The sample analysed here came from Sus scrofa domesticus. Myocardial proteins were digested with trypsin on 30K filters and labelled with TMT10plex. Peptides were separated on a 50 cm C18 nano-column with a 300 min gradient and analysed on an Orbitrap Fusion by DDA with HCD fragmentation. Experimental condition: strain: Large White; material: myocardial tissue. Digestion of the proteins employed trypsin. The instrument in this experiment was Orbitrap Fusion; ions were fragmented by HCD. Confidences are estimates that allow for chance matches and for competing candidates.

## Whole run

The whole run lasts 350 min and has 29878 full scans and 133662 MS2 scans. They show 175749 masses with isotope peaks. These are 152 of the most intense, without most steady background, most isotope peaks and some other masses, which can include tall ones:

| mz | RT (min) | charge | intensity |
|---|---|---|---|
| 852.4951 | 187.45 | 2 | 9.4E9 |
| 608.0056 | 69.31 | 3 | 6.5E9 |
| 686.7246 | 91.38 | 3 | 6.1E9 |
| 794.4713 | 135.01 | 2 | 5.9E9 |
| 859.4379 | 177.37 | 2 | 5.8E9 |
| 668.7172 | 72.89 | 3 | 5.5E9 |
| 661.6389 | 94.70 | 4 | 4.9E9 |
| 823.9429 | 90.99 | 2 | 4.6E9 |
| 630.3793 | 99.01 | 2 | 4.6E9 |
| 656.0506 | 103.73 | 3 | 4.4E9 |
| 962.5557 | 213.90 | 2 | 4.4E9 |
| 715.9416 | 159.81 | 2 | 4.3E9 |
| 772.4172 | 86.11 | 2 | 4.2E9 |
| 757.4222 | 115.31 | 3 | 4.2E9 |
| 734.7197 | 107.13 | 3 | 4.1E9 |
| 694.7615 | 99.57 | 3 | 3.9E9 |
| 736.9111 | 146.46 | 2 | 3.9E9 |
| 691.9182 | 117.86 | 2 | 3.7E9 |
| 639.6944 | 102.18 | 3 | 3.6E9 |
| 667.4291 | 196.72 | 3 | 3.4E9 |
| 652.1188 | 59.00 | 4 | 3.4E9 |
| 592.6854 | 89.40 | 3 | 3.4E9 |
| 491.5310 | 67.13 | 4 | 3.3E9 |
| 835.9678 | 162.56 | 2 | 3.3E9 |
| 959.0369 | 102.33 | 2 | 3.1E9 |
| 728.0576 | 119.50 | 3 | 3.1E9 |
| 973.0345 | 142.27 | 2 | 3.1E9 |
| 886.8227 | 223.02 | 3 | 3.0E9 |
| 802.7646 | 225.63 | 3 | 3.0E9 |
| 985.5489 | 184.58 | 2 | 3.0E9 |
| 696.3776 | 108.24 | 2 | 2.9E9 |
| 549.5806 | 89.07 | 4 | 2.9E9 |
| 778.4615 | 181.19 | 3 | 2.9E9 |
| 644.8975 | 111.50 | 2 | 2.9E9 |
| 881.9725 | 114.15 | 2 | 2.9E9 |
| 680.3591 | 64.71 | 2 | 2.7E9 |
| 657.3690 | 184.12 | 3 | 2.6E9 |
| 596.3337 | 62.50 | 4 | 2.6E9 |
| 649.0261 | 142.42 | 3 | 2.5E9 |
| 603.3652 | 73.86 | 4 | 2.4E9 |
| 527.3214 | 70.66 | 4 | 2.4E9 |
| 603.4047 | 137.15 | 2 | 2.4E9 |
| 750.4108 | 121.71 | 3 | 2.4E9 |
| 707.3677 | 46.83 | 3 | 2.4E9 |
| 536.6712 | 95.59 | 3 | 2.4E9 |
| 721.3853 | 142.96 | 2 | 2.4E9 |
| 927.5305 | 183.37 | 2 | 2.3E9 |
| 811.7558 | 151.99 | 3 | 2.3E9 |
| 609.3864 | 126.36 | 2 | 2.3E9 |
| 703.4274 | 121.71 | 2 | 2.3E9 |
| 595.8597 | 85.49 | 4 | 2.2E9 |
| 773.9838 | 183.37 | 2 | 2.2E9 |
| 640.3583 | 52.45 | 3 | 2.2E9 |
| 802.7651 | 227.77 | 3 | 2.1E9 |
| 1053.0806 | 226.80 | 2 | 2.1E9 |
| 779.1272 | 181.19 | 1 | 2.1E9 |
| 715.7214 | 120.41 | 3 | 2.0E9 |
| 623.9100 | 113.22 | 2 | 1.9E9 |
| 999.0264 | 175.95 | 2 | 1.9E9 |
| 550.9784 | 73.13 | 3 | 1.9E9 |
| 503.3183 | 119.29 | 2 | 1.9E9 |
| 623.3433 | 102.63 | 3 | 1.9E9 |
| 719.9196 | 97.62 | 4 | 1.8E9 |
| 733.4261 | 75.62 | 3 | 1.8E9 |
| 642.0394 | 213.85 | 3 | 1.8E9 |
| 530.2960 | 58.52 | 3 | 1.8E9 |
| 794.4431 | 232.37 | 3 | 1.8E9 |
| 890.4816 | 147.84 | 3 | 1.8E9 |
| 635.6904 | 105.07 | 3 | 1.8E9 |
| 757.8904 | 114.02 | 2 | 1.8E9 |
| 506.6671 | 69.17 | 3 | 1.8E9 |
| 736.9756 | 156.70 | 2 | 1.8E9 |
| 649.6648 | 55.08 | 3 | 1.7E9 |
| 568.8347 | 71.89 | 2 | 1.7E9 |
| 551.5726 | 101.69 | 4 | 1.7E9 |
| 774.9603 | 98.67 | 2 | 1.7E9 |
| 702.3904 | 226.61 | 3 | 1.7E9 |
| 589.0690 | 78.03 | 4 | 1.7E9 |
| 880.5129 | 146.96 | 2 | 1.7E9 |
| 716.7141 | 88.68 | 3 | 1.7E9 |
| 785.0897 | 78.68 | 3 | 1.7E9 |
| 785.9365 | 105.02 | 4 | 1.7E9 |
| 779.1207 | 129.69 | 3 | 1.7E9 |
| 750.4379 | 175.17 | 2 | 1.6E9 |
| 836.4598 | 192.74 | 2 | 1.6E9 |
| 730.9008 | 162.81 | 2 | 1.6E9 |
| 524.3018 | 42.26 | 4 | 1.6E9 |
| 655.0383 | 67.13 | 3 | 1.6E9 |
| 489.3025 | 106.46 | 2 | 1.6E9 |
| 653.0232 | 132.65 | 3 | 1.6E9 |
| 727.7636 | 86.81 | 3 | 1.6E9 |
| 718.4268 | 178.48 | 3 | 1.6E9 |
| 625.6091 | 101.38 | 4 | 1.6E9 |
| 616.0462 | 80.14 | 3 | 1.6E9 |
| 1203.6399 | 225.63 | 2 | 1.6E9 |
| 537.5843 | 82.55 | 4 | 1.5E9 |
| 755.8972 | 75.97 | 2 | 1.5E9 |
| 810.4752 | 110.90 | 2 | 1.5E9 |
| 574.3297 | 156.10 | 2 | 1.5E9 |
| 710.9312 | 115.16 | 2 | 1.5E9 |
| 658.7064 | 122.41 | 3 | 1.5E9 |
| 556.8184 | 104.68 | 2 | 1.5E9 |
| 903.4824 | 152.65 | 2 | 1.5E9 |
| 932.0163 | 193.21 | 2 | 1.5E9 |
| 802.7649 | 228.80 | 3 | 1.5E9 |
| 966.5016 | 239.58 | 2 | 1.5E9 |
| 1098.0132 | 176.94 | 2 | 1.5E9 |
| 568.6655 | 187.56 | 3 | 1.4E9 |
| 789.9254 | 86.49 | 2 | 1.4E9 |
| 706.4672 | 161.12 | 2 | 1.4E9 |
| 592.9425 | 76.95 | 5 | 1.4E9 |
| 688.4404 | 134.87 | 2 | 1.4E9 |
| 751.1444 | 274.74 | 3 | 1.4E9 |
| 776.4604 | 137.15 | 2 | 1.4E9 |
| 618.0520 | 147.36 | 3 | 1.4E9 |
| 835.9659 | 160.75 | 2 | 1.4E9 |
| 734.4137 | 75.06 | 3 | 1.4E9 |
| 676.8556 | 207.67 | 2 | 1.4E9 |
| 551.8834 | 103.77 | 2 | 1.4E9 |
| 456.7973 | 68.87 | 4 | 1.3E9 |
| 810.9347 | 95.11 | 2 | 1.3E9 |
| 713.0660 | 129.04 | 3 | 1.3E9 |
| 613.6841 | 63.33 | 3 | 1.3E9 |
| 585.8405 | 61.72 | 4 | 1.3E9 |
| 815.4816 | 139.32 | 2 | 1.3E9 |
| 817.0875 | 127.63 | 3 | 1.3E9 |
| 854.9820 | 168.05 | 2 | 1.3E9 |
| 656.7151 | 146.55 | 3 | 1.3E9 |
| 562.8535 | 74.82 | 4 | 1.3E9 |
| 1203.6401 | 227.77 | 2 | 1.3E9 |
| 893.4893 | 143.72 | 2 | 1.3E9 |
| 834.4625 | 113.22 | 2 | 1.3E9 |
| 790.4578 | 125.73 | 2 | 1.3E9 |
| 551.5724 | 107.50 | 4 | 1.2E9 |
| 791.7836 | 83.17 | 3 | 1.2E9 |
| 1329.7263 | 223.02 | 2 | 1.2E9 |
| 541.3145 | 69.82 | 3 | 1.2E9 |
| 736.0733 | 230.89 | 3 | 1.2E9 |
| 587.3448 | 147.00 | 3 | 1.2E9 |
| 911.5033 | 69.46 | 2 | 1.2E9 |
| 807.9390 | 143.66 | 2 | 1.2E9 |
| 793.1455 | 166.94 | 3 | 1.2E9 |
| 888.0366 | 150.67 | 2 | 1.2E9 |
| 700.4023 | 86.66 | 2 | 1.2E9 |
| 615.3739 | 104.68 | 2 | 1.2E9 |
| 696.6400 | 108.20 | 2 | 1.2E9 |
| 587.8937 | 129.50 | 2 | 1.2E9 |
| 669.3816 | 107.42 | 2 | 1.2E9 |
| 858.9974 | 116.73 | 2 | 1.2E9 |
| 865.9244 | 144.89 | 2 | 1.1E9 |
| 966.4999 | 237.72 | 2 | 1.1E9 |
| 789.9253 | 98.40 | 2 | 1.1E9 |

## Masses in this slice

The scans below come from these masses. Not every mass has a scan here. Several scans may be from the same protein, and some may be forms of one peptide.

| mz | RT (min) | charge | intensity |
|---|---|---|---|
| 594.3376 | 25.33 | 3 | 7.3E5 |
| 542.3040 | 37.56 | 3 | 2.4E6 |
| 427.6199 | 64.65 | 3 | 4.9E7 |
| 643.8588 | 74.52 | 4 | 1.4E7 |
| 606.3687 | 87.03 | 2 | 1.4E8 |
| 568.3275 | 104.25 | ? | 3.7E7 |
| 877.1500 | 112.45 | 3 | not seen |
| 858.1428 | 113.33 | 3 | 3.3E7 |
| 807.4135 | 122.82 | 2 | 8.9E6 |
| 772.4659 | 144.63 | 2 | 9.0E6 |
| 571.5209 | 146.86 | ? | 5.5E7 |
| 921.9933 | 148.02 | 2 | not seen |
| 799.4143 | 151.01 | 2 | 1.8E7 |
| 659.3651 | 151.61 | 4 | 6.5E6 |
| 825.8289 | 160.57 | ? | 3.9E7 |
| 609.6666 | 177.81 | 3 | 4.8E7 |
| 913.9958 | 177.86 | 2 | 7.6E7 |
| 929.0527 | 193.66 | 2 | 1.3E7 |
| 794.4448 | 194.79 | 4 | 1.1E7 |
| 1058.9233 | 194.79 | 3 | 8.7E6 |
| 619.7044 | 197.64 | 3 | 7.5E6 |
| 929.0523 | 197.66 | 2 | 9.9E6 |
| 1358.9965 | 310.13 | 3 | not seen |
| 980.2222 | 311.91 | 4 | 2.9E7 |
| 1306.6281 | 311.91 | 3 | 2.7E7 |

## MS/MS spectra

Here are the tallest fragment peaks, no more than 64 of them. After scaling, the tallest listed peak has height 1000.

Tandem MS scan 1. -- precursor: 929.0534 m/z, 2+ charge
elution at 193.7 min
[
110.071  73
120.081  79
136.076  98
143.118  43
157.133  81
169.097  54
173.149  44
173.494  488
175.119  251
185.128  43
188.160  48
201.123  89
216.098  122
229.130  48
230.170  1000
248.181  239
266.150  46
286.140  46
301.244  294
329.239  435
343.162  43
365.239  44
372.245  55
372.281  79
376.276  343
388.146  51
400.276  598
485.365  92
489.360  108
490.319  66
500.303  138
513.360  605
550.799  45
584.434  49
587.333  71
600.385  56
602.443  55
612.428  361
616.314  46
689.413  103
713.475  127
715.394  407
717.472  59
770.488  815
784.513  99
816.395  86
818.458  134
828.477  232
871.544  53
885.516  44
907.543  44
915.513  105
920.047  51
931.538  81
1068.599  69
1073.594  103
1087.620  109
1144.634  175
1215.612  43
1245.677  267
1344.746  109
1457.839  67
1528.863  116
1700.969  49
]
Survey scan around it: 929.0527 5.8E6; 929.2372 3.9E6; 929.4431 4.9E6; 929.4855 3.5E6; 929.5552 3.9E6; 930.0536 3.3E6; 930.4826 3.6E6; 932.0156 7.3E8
What it could be: {"(tmt)-VALVTASTDGIGLAIAR": "99%"}
Fragment annotation: y1 175.119; y6 600.385; y8 770.488; y9 885.516; y11 1073.594; y13 1245.677; y14 1344.746; y15 1457.839; y16 1528.863; b1 329.239; b2 400.276; b3 513.360; b4 612.428; b5 713.475; b6 784.513; b7 871.544; b9 1087.620; b10 1144.634; y2-17 229.130; a1 301.244; a2 372.281; a3 485.365; a4 584.434; precursor-18^2 920.047; internal AL-28 157.133; internal AL 185.128; internal VT 201.123; internal DGI 286.140; internal DGIG 343.162; cleaved tag 230.170
Likely also present: (tmt)-AAQSQLSQGDLVVAIDGVNTDTMTHLEAQNK(tmt)/4 at m/z 928.99, with b2 372.245; y1 376.276; y2 490.319; b3 500.303; b4 587.333; y4 689.413; b5 715.394; y5 818.458; b6 828.477; b7 915.513; y6 931.538; y7 1068.599; b10 1215.612

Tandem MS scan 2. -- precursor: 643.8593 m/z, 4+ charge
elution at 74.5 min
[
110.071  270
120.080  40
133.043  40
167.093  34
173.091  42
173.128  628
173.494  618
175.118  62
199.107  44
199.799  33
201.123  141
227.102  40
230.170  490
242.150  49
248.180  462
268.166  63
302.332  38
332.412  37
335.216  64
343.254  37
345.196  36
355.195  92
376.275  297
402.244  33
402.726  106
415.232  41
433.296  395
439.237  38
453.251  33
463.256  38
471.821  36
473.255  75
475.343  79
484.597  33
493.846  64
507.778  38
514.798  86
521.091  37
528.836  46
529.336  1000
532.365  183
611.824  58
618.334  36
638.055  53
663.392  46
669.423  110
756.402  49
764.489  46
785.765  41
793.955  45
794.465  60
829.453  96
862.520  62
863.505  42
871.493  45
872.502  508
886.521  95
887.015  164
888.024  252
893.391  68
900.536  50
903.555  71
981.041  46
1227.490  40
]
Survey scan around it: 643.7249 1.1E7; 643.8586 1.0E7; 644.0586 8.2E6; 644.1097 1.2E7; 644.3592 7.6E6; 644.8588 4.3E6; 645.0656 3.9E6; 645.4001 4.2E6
What it could be: {"(tmt)-TVATLQGEGLSVTGTVC(cam)HVGK(tmt)": "90%"}
Fragment annotation: y1 376.275; y2 433.296; y3 532.365; y4 669.423; y4^2 335.216; y5 829.453; y5^2 415.232; b7 900.536; imm. H 110.071; imm. C(cam) 133.043; cleaved tag 230.170

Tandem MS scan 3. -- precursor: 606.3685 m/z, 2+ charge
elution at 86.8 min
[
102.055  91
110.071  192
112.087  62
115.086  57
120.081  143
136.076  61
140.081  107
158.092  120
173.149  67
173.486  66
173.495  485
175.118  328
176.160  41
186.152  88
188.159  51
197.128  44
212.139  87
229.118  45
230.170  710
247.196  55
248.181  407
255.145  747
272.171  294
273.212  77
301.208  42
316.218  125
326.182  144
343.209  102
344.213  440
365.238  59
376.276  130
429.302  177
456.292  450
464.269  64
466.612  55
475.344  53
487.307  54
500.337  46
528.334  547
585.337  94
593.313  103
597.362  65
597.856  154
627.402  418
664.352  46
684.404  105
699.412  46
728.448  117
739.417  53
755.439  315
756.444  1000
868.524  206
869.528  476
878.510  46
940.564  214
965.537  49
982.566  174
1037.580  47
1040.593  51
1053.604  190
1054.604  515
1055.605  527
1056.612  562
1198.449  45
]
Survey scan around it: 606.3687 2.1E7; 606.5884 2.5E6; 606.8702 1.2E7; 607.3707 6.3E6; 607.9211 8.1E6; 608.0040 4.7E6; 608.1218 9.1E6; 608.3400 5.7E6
What it could be: {"(tmt)-NLAVELAPR": "99%"}
Fragment annotation: y1 175.118; y2 272.171; y3 343.209; y4 456.292; y5 585.337; y6 684.404; y7 755.439; y8 868.524; b1 344.213; b3 528.334; b4 627.402; b5 756.444; b6 869.528; b7 940.564; y1-17 158.092; y2-17 255.145; y3-17 326.182; b5-17 739.417; a1 316.218; a2 429.302; a3 500.337; a5 728.448; precursor-18^2 597.362; precursor-17^2 597.856; internal VE 229.118; imm. E 102.055; imm. R-17 112.087; cleaved tag 230.170

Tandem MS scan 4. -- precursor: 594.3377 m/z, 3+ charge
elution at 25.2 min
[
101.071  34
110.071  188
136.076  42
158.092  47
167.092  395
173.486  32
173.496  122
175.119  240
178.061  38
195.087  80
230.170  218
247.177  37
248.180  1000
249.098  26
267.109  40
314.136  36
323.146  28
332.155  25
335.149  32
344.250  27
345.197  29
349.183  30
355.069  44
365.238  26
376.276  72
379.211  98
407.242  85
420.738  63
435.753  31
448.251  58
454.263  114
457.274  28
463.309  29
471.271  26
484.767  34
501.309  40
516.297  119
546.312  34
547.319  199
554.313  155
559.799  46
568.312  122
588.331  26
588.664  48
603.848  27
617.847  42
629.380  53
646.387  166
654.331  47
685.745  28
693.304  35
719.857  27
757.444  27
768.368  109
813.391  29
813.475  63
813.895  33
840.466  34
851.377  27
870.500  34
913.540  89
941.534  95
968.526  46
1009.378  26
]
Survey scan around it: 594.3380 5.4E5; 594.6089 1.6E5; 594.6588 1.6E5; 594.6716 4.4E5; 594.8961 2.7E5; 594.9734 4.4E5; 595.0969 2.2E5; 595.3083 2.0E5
What it could be: {"(tmt)-RLAQDGAH(cam)VVVSSR": "90%"}
Fragment annotation: y1 175.119; y3 349.183; y4 448.251; y5 547.319; y6 646.387; y7 840.466; y7^2 420.738; y9 968.526; y9^2 484.767; b5 813.475; b5^2 407.242; b6 870.500; b6^2 435.753; b7 941.534; b7^2 471.271; b8^2 568.312; b9^2 617.847; y1-17 158.092; y3-17 332.155; b8-17^2 559.799; a7 913.540; precursor-18^3 588.331; precursor-17^3 588.664; internal GAH(cam) 323.146; imm. Q 101.071; imm. H 110.071; cleaved tag 230.170

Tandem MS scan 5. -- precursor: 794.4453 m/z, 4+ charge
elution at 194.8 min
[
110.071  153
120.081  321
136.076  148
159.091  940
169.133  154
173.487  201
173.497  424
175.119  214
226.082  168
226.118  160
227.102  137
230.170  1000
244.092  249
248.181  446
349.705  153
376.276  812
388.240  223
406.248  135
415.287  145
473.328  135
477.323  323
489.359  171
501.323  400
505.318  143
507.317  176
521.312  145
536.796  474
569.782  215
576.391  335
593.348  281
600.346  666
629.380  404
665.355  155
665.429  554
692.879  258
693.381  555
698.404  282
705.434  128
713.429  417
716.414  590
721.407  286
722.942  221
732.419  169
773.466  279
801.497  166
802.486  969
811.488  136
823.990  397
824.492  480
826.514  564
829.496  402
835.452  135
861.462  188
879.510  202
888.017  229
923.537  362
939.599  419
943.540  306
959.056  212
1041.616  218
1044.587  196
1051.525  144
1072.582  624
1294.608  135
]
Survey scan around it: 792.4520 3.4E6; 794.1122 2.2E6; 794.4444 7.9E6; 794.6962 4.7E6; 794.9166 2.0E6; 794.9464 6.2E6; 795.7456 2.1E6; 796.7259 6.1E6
What it could be: {"(tmt)-SALQSINEWAAQTTDGK(tmt)LPEVTK(tmt)": "99%"}
Fragment annotation: y1 376.276; y2 477.323; y3 576.391; y4 705.434; y5 802.486; y8^2 665.429; y9^2 722.942; y10^2 773.466; y11^2 823.990; y12^2 888.017; y13^2 923.537; y14^2 959.056; b2 388.240; b3 501.323; b4 629.380; b5 716.414; b6 829.496; b7 943.540; b8 1072.582; y12-17^2 879.510; b5-18 698.404; b6-18 811.488; a3 473.328; a6 801.497; a8 1044.587; internal NE-18 226.082; internal PE 227.102; internal NE 244.092; internal GK(tmt) 415.287; imm. W 159.091; cleaved tag 230.170; y11^2 isotope 824.492

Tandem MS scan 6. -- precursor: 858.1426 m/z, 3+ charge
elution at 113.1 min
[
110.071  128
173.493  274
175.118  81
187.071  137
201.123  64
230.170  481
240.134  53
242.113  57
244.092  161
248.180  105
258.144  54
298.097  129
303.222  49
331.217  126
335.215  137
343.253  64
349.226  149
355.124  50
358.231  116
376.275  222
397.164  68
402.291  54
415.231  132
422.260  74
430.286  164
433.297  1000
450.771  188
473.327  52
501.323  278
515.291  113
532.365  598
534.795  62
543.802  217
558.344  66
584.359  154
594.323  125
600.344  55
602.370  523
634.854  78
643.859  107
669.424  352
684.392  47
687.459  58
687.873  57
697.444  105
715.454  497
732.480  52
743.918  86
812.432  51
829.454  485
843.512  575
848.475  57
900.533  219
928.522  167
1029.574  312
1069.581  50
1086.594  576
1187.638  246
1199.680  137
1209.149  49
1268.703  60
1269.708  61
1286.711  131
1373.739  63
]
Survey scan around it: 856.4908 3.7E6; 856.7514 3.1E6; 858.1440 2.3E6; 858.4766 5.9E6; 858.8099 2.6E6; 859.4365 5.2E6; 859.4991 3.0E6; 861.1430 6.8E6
The same neutral mass as scan 2, in a different charge state, but 39 min later. Recurring here: that scan's b7, y1, y2, y3, y4, y4^2, y5 and y5^2.
What it could be: {"(tmt)-TVATLQGEGLSVTGTVC(cam)HVGK(tmt)": "99%"}
Fragment annotation: y1 376.275; y2 433.297; y3 532.365; y4 669.424; y4^2 335.215; y5 829.454; y5^2 415.231; y6 928.522; y7^2 515.291; y8^2 543.802; y9 1187.638; y9^2 594.323; y10^2 643.859; y11 1373.739; y12^2 743.918; b1 331.217; b2 430.286; b3 501.323; b4 602.370; b5 715.454; b6 843.512; b7 900.533; b8 1029.574; b9 1086.594; b10 1199.680; b11 1286.711; y5-17 812.432; y8-18^2 534.795; y10-18^2 634.854; b4-18 584.359; b5-18 697.444; b9-17 1069.581; b11-18 1268.703; a1 303.222; a2 402.291; a3 473.327; a5 687.459; internal GE 187.071; internal LS 201.123; internal GLS-18 240.134; internal GEG 244.092; internal GLS 258.144; internal C(cam)H 298.097; internal VC(cam)H 397.164; imm. H 110.071; cleaved tag 230.170; b11-18 isotope 1269.708

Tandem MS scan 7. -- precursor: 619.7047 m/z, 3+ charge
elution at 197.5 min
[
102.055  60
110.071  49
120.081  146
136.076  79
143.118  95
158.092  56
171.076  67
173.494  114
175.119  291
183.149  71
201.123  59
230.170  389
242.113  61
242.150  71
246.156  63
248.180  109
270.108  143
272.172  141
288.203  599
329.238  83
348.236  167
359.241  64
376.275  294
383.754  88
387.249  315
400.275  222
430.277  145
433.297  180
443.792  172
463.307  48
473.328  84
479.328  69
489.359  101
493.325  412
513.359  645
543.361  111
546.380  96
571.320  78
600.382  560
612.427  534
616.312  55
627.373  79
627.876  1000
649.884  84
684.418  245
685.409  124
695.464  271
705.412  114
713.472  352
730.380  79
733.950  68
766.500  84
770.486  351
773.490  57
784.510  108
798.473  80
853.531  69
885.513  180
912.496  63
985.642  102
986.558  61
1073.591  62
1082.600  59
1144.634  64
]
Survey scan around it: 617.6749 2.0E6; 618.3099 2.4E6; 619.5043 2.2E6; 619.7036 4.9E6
Same neutral mass as scan 1, in a different charge state, but 4 min later. The peaks in common include scan 1's b5, b6, b10, y1, y6, y8, y9 and y11.
What it could be: {"(tmt)-VALVTASTDGIGLAIAR": "99%"}
Fragment annotation: y1 175.119; y2 246.156; y3 359.241; y4 430.277; y5 543.361; y6 600.382; y8 770.486; y9 885.513; y10 986.558; y11 1073.591; b1 329.238; b2 400.275; b3 513.359; b4 612.427; b5 713.472; b6 784.510; b10 1144.634; y1-17 158.092; b5-18 695.464; b6-18 766.500; b7-18 853.531; internal GLA 242.150; cleaved tag 230.170

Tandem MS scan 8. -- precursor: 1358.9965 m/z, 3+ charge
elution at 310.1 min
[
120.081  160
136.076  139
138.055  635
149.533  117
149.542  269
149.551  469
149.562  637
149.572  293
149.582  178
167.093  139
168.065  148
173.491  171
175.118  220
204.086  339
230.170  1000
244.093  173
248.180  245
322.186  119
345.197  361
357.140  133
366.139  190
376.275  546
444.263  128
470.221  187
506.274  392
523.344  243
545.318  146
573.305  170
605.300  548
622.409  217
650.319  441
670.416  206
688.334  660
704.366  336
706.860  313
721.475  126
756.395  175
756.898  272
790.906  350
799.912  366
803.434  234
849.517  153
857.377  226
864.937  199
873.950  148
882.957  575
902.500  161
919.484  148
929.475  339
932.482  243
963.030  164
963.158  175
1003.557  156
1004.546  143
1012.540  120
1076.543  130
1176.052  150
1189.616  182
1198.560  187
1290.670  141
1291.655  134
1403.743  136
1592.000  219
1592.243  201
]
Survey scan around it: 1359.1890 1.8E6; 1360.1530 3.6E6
What it could be: {"(tmt)-RLGNPEDC(cam)AGIVSFLC(cam)SEDASYITGETVVVGGGTASR picked at isotope +1": "90%"}
Fragment annotation: y1 175.118; y7 605.300; y8 704.366; y9 803.434; y10 902.500; y11 1003.557; y13 1189.616; y14 1290.670; y15 1403.743; b4 670.416; b7^2 506.274; b10^2 650.319; b11^2 706.860; b12^2 756.395; b13^2 799.912; b13-18^2 790.906; b14-17^2 864.937; imm. F 120.081; imm. Y 136.076; cleaved tag 230.170; b12^2 isotope 756.898

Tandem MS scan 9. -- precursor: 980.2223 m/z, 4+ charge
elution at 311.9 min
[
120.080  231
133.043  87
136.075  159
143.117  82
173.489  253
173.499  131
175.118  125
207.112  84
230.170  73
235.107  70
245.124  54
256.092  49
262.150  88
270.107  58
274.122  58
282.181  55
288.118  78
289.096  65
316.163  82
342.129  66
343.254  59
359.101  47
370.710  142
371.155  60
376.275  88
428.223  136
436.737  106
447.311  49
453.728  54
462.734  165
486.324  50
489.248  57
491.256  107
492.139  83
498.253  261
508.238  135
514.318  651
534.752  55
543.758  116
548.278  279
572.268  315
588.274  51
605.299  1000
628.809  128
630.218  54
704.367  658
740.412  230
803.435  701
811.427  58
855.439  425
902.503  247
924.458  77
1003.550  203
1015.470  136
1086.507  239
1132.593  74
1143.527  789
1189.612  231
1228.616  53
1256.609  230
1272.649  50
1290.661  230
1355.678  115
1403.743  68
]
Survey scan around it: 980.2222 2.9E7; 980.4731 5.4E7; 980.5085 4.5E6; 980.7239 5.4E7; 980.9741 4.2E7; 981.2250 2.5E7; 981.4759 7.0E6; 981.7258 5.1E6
What it could be: {"(tmt)-LGNPEDC(cam)AGIVSFLC(cam)SEDASYITGETVVVGGGTASR": "99%"}
Fragment annotation: y1 175.118; y2 262.150; y5 491.256; y6 548.278; y7 605.299; y8 704.367; y9 803.435; y10 902.503; y11 1003.550; y12 1132.593; y13 1189.612; y14 1290.661; y15 1403.743; b1 343.254; b3 514.318; b5 740.412; b6 855.439; b7 1015.470; b8 1086.507; b9 1143.527; b10 1256.609; b11 1355.678; y2-17 245.124; y3-17 316.163; y7-17 588.274; y14-18 1272.649; a3 486.324; a10 1228.616; internal SF-28 207.112; internal SF 235.107; internal TGE-18 270.107; internal LC(cam) 274.122; internal TGE 288.118; internal C(cam)AG 289.096; internal PED 342.129; internal C(cam)SED 492.139; internal PEDC(cam)AG 630.218; imm. F 120.080; imm. C(cam) 133.043; imm. Y 136.075; cleaved tag 230.170

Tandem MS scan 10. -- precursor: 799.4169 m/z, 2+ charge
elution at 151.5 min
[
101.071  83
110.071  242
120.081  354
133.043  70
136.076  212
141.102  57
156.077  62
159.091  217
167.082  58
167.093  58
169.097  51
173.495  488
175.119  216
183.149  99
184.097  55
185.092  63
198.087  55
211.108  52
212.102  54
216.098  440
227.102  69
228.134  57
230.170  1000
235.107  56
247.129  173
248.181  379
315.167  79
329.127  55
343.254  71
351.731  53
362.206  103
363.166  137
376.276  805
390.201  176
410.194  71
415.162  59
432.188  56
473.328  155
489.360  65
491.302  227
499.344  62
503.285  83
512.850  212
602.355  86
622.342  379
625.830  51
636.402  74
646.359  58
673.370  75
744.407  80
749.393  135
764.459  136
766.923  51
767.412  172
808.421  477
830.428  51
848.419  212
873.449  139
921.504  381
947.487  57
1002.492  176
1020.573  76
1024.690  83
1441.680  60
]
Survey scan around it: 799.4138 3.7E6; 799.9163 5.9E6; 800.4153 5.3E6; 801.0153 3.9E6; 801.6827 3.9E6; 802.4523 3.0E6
What it could be: {"TNFSQVLWMDK(tmt)": "99%"}
Fragment annotation: y1 376.276; y2 491.302; y3 622.342; y4 808.421; y5 921.504; y6 1020.573; b2 216.098; b3 363.166; b2-18 198.087; b4-18 432.188; internal SQV 315.167; imm. Q 101.071; imm. F 120.081; imm. W 159.091; cleaved tag 230.170

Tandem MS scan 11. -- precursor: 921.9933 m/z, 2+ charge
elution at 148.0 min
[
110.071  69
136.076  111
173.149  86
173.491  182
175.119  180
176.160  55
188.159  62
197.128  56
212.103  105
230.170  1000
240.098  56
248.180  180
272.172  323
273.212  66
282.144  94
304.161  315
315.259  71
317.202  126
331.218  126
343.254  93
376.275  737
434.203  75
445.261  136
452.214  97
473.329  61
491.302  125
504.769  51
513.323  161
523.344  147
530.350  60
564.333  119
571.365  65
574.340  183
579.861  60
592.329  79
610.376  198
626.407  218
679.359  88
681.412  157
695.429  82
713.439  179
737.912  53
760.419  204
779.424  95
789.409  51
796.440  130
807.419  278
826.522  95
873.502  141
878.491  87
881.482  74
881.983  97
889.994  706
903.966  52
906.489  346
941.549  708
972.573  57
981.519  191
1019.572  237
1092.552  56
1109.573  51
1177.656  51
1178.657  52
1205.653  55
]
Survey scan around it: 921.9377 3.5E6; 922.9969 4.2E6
What it could be: {"(tmt)-TNFSQVLWM(ox)DK(tmt)": "99%"}
Fragment annotation: y1 376.275; y2 491.302; b1 331.218; b2 445.261; b3 592.329; b4 679.359; b5 807.419; b6 906.489; b7 1019.572; b8 1205.653; y3-64 574.340; y4-64 760.419; y5-64 873.502; y6-64 972.573; b5-18 789.409; a3 564.333; a5 779.424; a6 878.491; a8 1177.656; precursor-64^2 889.994; cleaved tag 230.170; a8 isotope 1178.657

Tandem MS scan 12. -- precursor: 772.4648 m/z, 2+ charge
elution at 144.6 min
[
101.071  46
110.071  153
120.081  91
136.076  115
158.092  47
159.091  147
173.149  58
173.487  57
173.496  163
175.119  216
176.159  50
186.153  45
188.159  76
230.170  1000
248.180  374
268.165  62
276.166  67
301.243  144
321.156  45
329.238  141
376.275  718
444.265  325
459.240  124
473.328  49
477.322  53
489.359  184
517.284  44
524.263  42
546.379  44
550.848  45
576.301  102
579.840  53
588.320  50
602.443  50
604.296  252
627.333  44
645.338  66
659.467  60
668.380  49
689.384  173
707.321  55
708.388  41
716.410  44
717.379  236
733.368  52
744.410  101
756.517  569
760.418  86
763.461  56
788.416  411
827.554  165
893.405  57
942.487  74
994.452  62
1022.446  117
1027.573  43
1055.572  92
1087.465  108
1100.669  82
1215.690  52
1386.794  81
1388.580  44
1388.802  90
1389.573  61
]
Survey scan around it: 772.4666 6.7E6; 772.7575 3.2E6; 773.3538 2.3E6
What it could be: {"(tmt)-VN(deam)C(cam)LAPGLIK(tmt)": "99%"}
Fragment annotation: y1 376.275; y2 489.359; y3 602.443; y4 659.467; y5 756.517; y6 827.554; y8 1100.669; y9 1215.690; b1 329.238; b2 444.265; b3 604.296; b4 717.379; b5 788.416; b7 942.487; b8 1055.572; a1 301.243; a3 576.301; a4 689.384; a5 760.418; a8 1027.573; precursor-18^2 763.461; internal PGL 268.165; cleaved tag 230.170

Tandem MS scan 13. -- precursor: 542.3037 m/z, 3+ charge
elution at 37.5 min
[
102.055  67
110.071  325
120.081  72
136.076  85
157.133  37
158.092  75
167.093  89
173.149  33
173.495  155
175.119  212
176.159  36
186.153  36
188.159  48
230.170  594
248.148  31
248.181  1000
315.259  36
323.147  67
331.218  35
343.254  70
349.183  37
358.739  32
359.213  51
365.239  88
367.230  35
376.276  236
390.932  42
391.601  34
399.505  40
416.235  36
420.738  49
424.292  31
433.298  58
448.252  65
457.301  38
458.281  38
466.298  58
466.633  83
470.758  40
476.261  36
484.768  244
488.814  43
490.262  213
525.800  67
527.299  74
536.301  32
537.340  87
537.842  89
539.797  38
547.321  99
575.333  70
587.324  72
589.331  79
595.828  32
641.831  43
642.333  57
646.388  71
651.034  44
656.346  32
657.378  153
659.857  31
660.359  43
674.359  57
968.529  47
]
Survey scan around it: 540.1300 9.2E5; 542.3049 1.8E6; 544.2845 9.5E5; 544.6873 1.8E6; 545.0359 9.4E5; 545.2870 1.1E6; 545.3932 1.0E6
Against scan 4, this peptide measures about 156.10 Da lighter. Shared peaks include that scan's y1, y3, y4, y5, y6, y7^2, y9 and y9^2. Shifted by that mass, divided by the ion's charge: that scan's b5 to 657.378 (b4 here), b8^2 to 490.262 (b7^2 here), b9^2 to 539.797 (b8^2 here).
What it could be: {"(tmt)-LAQDGAH(cam)VVVSSR": "90%"}
Fragment annotation: y1 175.119; y3 349.183; y4 448.252; y5 547.321; y6 646.388; y7^2 420.738; y9 968.529; y9^2 484.768; y12^2 641.831; b1 343.254; b4 657.378; b7^2 490.262; b8^2 539.797; b9^2 589.331; y1-17 158.092; a1 315.259; precursor-18^3 536.301; internal GAH(cam) 323.147; imm. H 110.071; cleaved tag 230.170; y12^2 isotope 642.333

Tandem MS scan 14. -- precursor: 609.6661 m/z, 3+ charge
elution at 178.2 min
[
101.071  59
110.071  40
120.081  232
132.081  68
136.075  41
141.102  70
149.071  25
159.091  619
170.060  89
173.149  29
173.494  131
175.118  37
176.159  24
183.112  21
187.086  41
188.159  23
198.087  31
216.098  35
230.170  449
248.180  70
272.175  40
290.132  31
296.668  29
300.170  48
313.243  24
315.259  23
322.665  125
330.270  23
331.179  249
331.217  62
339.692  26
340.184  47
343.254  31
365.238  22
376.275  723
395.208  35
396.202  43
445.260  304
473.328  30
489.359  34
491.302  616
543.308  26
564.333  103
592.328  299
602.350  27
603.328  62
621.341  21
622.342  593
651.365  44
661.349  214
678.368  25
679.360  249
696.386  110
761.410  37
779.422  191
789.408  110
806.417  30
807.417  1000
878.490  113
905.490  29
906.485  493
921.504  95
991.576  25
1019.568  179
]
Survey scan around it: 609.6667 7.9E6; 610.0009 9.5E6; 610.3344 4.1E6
Relative to scan 10, this peptide measures about 229.16 Da heavier. Shared peaks include that scan's y1, y2, y3 and y5. Moved by the same mass: that scan's b2 to 445.260, b3 to 592.328.
What it could be: {"(tmt)-TNFSQVLWMDK(tmt)": "99%"}
Fragment annotation: y1 376.275; y2 491.302; y3 622.342; y5 921.504; b1 331.217; b2 445.260; b3 592.328; b4 679.360; b5 807.417; b6 906.485; b7 1019.568; y4-17^2 396.202; b4-18 661.349; b5-18 789.408; a3 564.333; a4 651.365; a5 779.422; a6 878.490; a7 991.576; internal SQ-18 198.087; internal SQ 216.098; internal LW-28 272.175; internal LW 300.170; imm. Q 101.071; imm. F 120.081; imm. W 159.091; cleaved tag 230.170

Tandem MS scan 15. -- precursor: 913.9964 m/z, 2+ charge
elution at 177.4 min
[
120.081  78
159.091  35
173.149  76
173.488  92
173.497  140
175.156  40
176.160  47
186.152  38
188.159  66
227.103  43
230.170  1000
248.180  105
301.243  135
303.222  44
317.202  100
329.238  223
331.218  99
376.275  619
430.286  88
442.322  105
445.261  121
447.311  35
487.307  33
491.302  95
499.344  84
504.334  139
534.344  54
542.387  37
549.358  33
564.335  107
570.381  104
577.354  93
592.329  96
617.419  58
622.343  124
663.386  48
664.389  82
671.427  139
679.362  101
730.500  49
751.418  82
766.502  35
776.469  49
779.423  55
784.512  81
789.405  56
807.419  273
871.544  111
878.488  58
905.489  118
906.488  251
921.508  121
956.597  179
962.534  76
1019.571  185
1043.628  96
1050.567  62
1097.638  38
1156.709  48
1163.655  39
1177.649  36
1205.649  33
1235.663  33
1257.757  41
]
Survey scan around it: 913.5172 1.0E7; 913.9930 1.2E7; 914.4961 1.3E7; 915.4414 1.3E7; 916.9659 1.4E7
Same neutral mass as scan 14, at another charge. Shared peaks include scan 14's b4, b5, b6, b7, y1, y2, y3 and y5.
What it could be: {"(tmt)-TNFSQVLWMDK(tmt)": "99%"}
Fragment annotation: y1 376.275; y2 491.302; y3 622.343; y5 921.508; y8 1235.663; b1 331.218; b2 445.261; b3 592.329; b4 679.362; b5 807.419; b6 906.488; b7 1019.571; b8 1205.649; b5-18 789.405; a1 303.222; a3 564.335; a5 779.423; a6 878.488; a8 1177.649; precursor-17^2 905.489; imm. F 120.081; imm. W 159.091; cleaved tag 230.170
Likely also present: (tmt)-SLFSSIGEIESAK(tmt)/2 at m/z 913.52, with b2 430.286; y2 447.311; y3 534.344; b3 577.354; y4 663.386; b4 664.389; b5 751.418; y5 776.469; y7 962.534; b8 1050.567; b9 1163.655

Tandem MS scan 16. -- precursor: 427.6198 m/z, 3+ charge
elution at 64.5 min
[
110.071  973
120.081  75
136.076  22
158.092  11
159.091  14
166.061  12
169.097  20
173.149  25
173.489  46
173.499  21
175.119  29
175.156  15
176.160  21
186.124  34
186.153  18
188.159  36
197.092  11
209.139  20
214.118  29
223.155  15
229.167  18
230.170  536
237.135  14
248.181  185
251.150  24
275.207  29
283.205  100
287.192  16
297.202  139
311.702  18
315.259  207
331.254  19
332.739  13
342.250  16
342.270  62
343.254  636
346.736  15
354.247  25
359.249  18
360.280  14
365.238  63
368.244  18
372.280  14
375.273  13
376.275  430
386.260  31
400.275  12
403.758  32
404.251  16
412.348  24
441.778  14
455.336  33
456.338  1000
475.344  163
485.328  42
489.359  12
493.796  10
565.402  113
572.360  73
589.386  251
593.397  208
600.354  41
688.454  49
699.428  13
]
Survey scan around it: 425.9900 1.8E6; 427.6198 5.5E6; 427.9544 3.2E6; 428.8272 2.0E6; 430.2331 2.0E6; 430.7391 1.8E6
What it could be: {"(tmt)-ILHVNVK(tmt)": "99%"}
Fragment annotation: y1 376.275; y2 475.344; y3 589.386; y4 688.454; b1 343.254; b2 456.338; b3 593.397; b3^2 297.202; b4^2 346.736; b5^2 403.758; y1-17 359.249; y3-17 572.360; a1 315.259; a3 565.402; internal VN-28 186.124; internal HV-28 209.139; internal VN 214.118; internal LH-28 223.155; internal HV 237.135; internal LH 251.150; imm. H 110.071; cleaved tag 230.170

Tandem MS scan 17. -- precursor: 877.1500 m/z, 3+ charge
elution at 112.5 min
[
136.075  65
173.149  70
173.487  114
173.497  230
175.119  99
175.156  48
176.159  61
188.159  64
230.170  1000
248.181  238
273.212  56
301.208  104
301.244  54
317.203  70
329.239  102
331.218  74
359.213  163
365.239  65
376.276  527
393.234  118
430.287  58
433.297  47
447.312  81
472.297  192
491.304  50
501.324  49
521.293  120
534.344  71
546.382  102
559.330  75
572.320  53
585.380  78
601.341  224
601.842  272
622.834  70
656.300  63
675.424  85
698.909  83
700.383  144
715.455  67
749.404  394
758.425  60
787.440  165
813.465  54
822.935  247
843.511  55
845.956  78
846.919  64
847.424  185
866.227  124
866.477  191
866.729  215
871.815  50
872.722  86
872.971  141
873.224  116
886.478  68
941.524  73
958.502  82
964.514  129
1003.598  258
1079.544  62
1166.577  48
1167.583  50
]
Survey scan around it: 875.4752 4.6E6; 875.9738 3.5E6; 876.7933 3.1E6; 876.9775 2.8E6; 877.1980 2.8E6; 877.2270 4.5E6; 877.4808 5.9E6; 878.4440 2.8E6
What it could be: {"(tmt)-TVATLQGEGLSVTGTVC(cam)H(cam)VGK(tmt)": "40%"}
Fragment annotation: y1 376.276; y2 433.297; y5 886.478; y9^2 622.834; b1 331.218; b2 430.287; b3 501.324; b5 715.455; b6 843.511; cleaved tag 230.170

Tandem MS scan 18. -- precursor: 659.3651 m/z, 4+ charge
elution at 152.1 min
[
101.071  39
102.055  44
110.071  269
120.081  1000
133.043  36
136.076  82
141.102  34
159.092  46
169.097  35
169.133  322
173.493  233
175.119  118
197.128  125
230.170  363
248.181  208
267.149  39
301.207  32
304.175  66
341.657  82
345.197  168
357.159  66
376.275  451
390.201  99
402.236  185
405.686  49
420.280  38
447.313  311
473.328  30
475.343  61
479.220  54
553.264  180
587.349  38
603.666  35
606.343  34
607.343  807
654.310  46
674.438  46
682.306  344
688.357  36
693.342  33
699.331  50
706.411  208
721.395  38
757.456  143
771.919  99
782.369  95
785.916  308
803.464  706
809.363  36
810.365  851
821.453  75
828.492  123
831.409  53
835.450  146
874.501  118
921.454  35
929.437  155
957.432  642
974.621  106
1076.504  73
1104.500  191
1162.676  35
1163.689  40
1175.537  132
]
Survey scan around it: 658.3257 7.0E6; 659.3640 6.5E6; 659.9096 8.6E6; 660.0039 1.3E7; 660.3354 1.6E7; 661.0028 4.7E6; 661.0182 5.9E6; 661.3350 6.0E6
What it could be: {"(tmt)-AVLSAEQLRDEEVHAGLGELLR": "90%"}
Fragment annotation: y1 175.119; y5 587.349; y7 757.456; y8 828.492; b1 301.207; b11^2 721.395; b12^2 785.916; b13^2 835.450; imm. Q 101.071; imm. E 102.055; imm. H 110.071; cleaved tag 230.170
Likely also present: (tmt)-C(cam)YEQFFAPVC(cam)AK(tmt)/3 at m/z 660.00, with y1 376.275; y2 447.313; b2 553.264; y3 607.343; b3 682.306; y4 706.411; y5 803.464; b4 810.365; y6 874.501; b5 957.432; b6 1104.500; b7 1175.537

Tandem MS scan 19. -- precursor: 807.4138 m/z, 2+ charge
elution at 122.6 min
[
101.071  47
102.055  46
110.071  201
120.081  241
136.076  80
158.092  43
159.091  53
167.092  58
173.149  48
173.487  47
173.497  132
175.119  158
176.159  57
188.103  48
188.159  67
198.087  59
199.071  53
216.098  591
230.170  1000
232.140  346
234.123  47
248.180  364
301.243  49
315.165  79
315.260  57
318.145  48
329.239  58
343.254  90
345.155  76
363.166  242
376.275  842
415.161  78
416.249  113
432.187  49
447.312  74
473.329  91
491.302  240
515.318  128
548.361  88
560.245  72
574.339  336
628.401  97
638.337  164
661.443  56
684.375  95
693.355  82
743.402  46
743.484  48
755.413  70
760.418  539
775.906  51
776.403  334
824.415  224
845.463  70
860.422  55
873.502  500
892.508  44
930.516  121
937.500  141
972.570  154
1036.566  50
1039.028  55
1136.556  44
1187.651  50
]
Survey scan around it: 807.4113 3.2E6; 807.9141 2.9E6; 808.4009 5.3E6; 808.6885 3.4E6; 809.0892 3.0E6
Relative to scan 11, the neutral mass is about 229.16 Da lighter. Recurring here: that scan's y1 and y2. Moved by the same mass: scan 11's b2 to 216.098, b3 to 363.166.
What it could be: {"TNFSQVLWM(ox)DK(tmt)": "99%"}
Fragment annotation: y1 376.275; y2 491.302; y3 638.337; y4 824.415; y5 937.500; y6 1036.566; b2 216.098; b3 363.166; y3-64 574.339; y4-64 760.418; y5-64 873.502; y6-64 972.570; b2-18 198.087; b2-17 199.071; b3-18 345.155; b4-18 432.187; b5-18 560.245; a2 188.103; internal SQV 315.165; imm. Q 101.071; imm. F 120.081; imm. W 159.091; cleaved tag 230.170

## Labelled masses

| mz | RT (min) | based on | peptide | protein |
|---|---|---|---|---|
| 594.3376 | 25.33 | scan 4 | (tmt)-RLAQDGAH(cam)VVVSSR | DHRS4 |
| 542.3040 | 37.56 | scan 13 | (tmt)-LAQDGAH(cam)VVVSSR | DHRS4 |
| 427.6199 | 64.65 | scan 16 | (tmt)-ILHVNVK(tmt) | DHRS4 |
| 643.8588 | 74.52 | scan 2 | (tmt)-TVATLQGEGLSVTGTVC(cam)HVGK(tmt) | DHRS4 |
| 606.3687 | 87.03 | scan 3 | (tmt)-NLAVELAPR | DHRS4 |
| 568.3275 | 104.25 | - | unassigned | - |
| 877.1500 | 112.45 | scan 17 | (tmt)-TVATLQGEGLSVTGTVC(cam)H(cam)VGK(tmt) (only a guess) | DHRS4, if the peptide is right |
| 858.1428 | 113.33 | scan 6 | (tmt)-TVATLQGEGLSVTGTVC(cam)HVGK(tmt) | DHRS4 |
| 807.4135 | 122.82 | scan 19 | TNFSQVLWM(ox)DK(tmt) | DHRS4 |
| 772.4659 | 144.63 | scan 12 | (tmt)-VN(deam)C(cam)LAPGLIK(tmt) | DHRS4 |
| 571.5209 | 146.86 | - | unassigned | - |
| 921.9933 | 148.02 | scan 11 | (tmt)-TNFSQVLWM(ox)DK(tmt) | DHRS4 |
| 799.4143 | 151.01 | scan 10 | TNFSQVLWMDK(tmt) | DHRS4 |
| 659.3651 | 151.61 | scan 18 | (tmt)-AVLSAEQLRDEEVHAGLGELLR | Serpin H1 (A0A480U2E1) |
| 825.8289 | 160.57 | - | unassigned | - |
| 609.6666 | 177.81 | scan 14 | (tmt)-TNFSQVLWMDK(tmt) | DHRS4 |
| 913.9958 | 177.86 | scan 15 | (tmt)-TNFSQVLWMDK(tmt) | DHRS4 |
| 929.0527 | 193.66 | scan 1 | (tmt)-VALVTASTDGIGLAIAR | DHRS4 |
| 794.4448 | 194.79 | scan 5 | (tmt)-SALQSINEWAAQTTDGK(tmt)LPEVTK(tmt) | Serpin H1 (A0A480U2E1) |
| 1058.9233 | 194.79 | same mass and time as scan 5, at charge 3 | (tmt)-SALQSINEWAAQTTDGK(tmt)LPEVTK(tmt) | Serpin H1 (A0A480U2E1) |
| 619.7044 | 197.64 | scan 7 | (tmt)-VALVTASTDGIGLAIAR | DHRS4 |
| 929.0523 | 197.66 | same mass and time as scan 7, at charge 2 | (tmt)-VALVTASTDGIGLAIAR | DHRS4 |
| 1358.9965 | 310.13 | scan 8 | (tmt)-RLGNPEDC(cam)AGIVSFLC(cam)SEDASYITGETVVVGGGTASR picked at isotope +1 | DHRS4 |
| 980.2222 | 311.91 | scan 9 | (tmt)-LGNPEDC(cam)AGIVSFLC(cam)SEDASYITGETVVVGGGTASR | DHRS4 |
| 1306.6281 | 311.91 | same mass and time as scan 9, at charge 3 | (tmt)-LGNPEDC(cam)AGIVSFLC(cam)SEDASYITGETVVVGGGTASR | DHRS4 |

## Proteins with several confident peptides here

- Scans 1, 2, 3, 4, 6, 7, 8, 9, 10, 11, 12, 13, 14, 15, 16 and 19: 10 peptides of Dehydrogenase/reductase SDR family member 4 (DHRS4, Q8WNV7). These scans cover residues 35-65, 73-93, 138-144, 196-204, 208-228 and 242-278 of its 279 residues. Scan 17 may belong here too.
- Scans 5 and 18: 2 peptides of Serpin H1 (A0A480U2E1). These scans cover residues 175-196 and 248-270 of its 498 residues.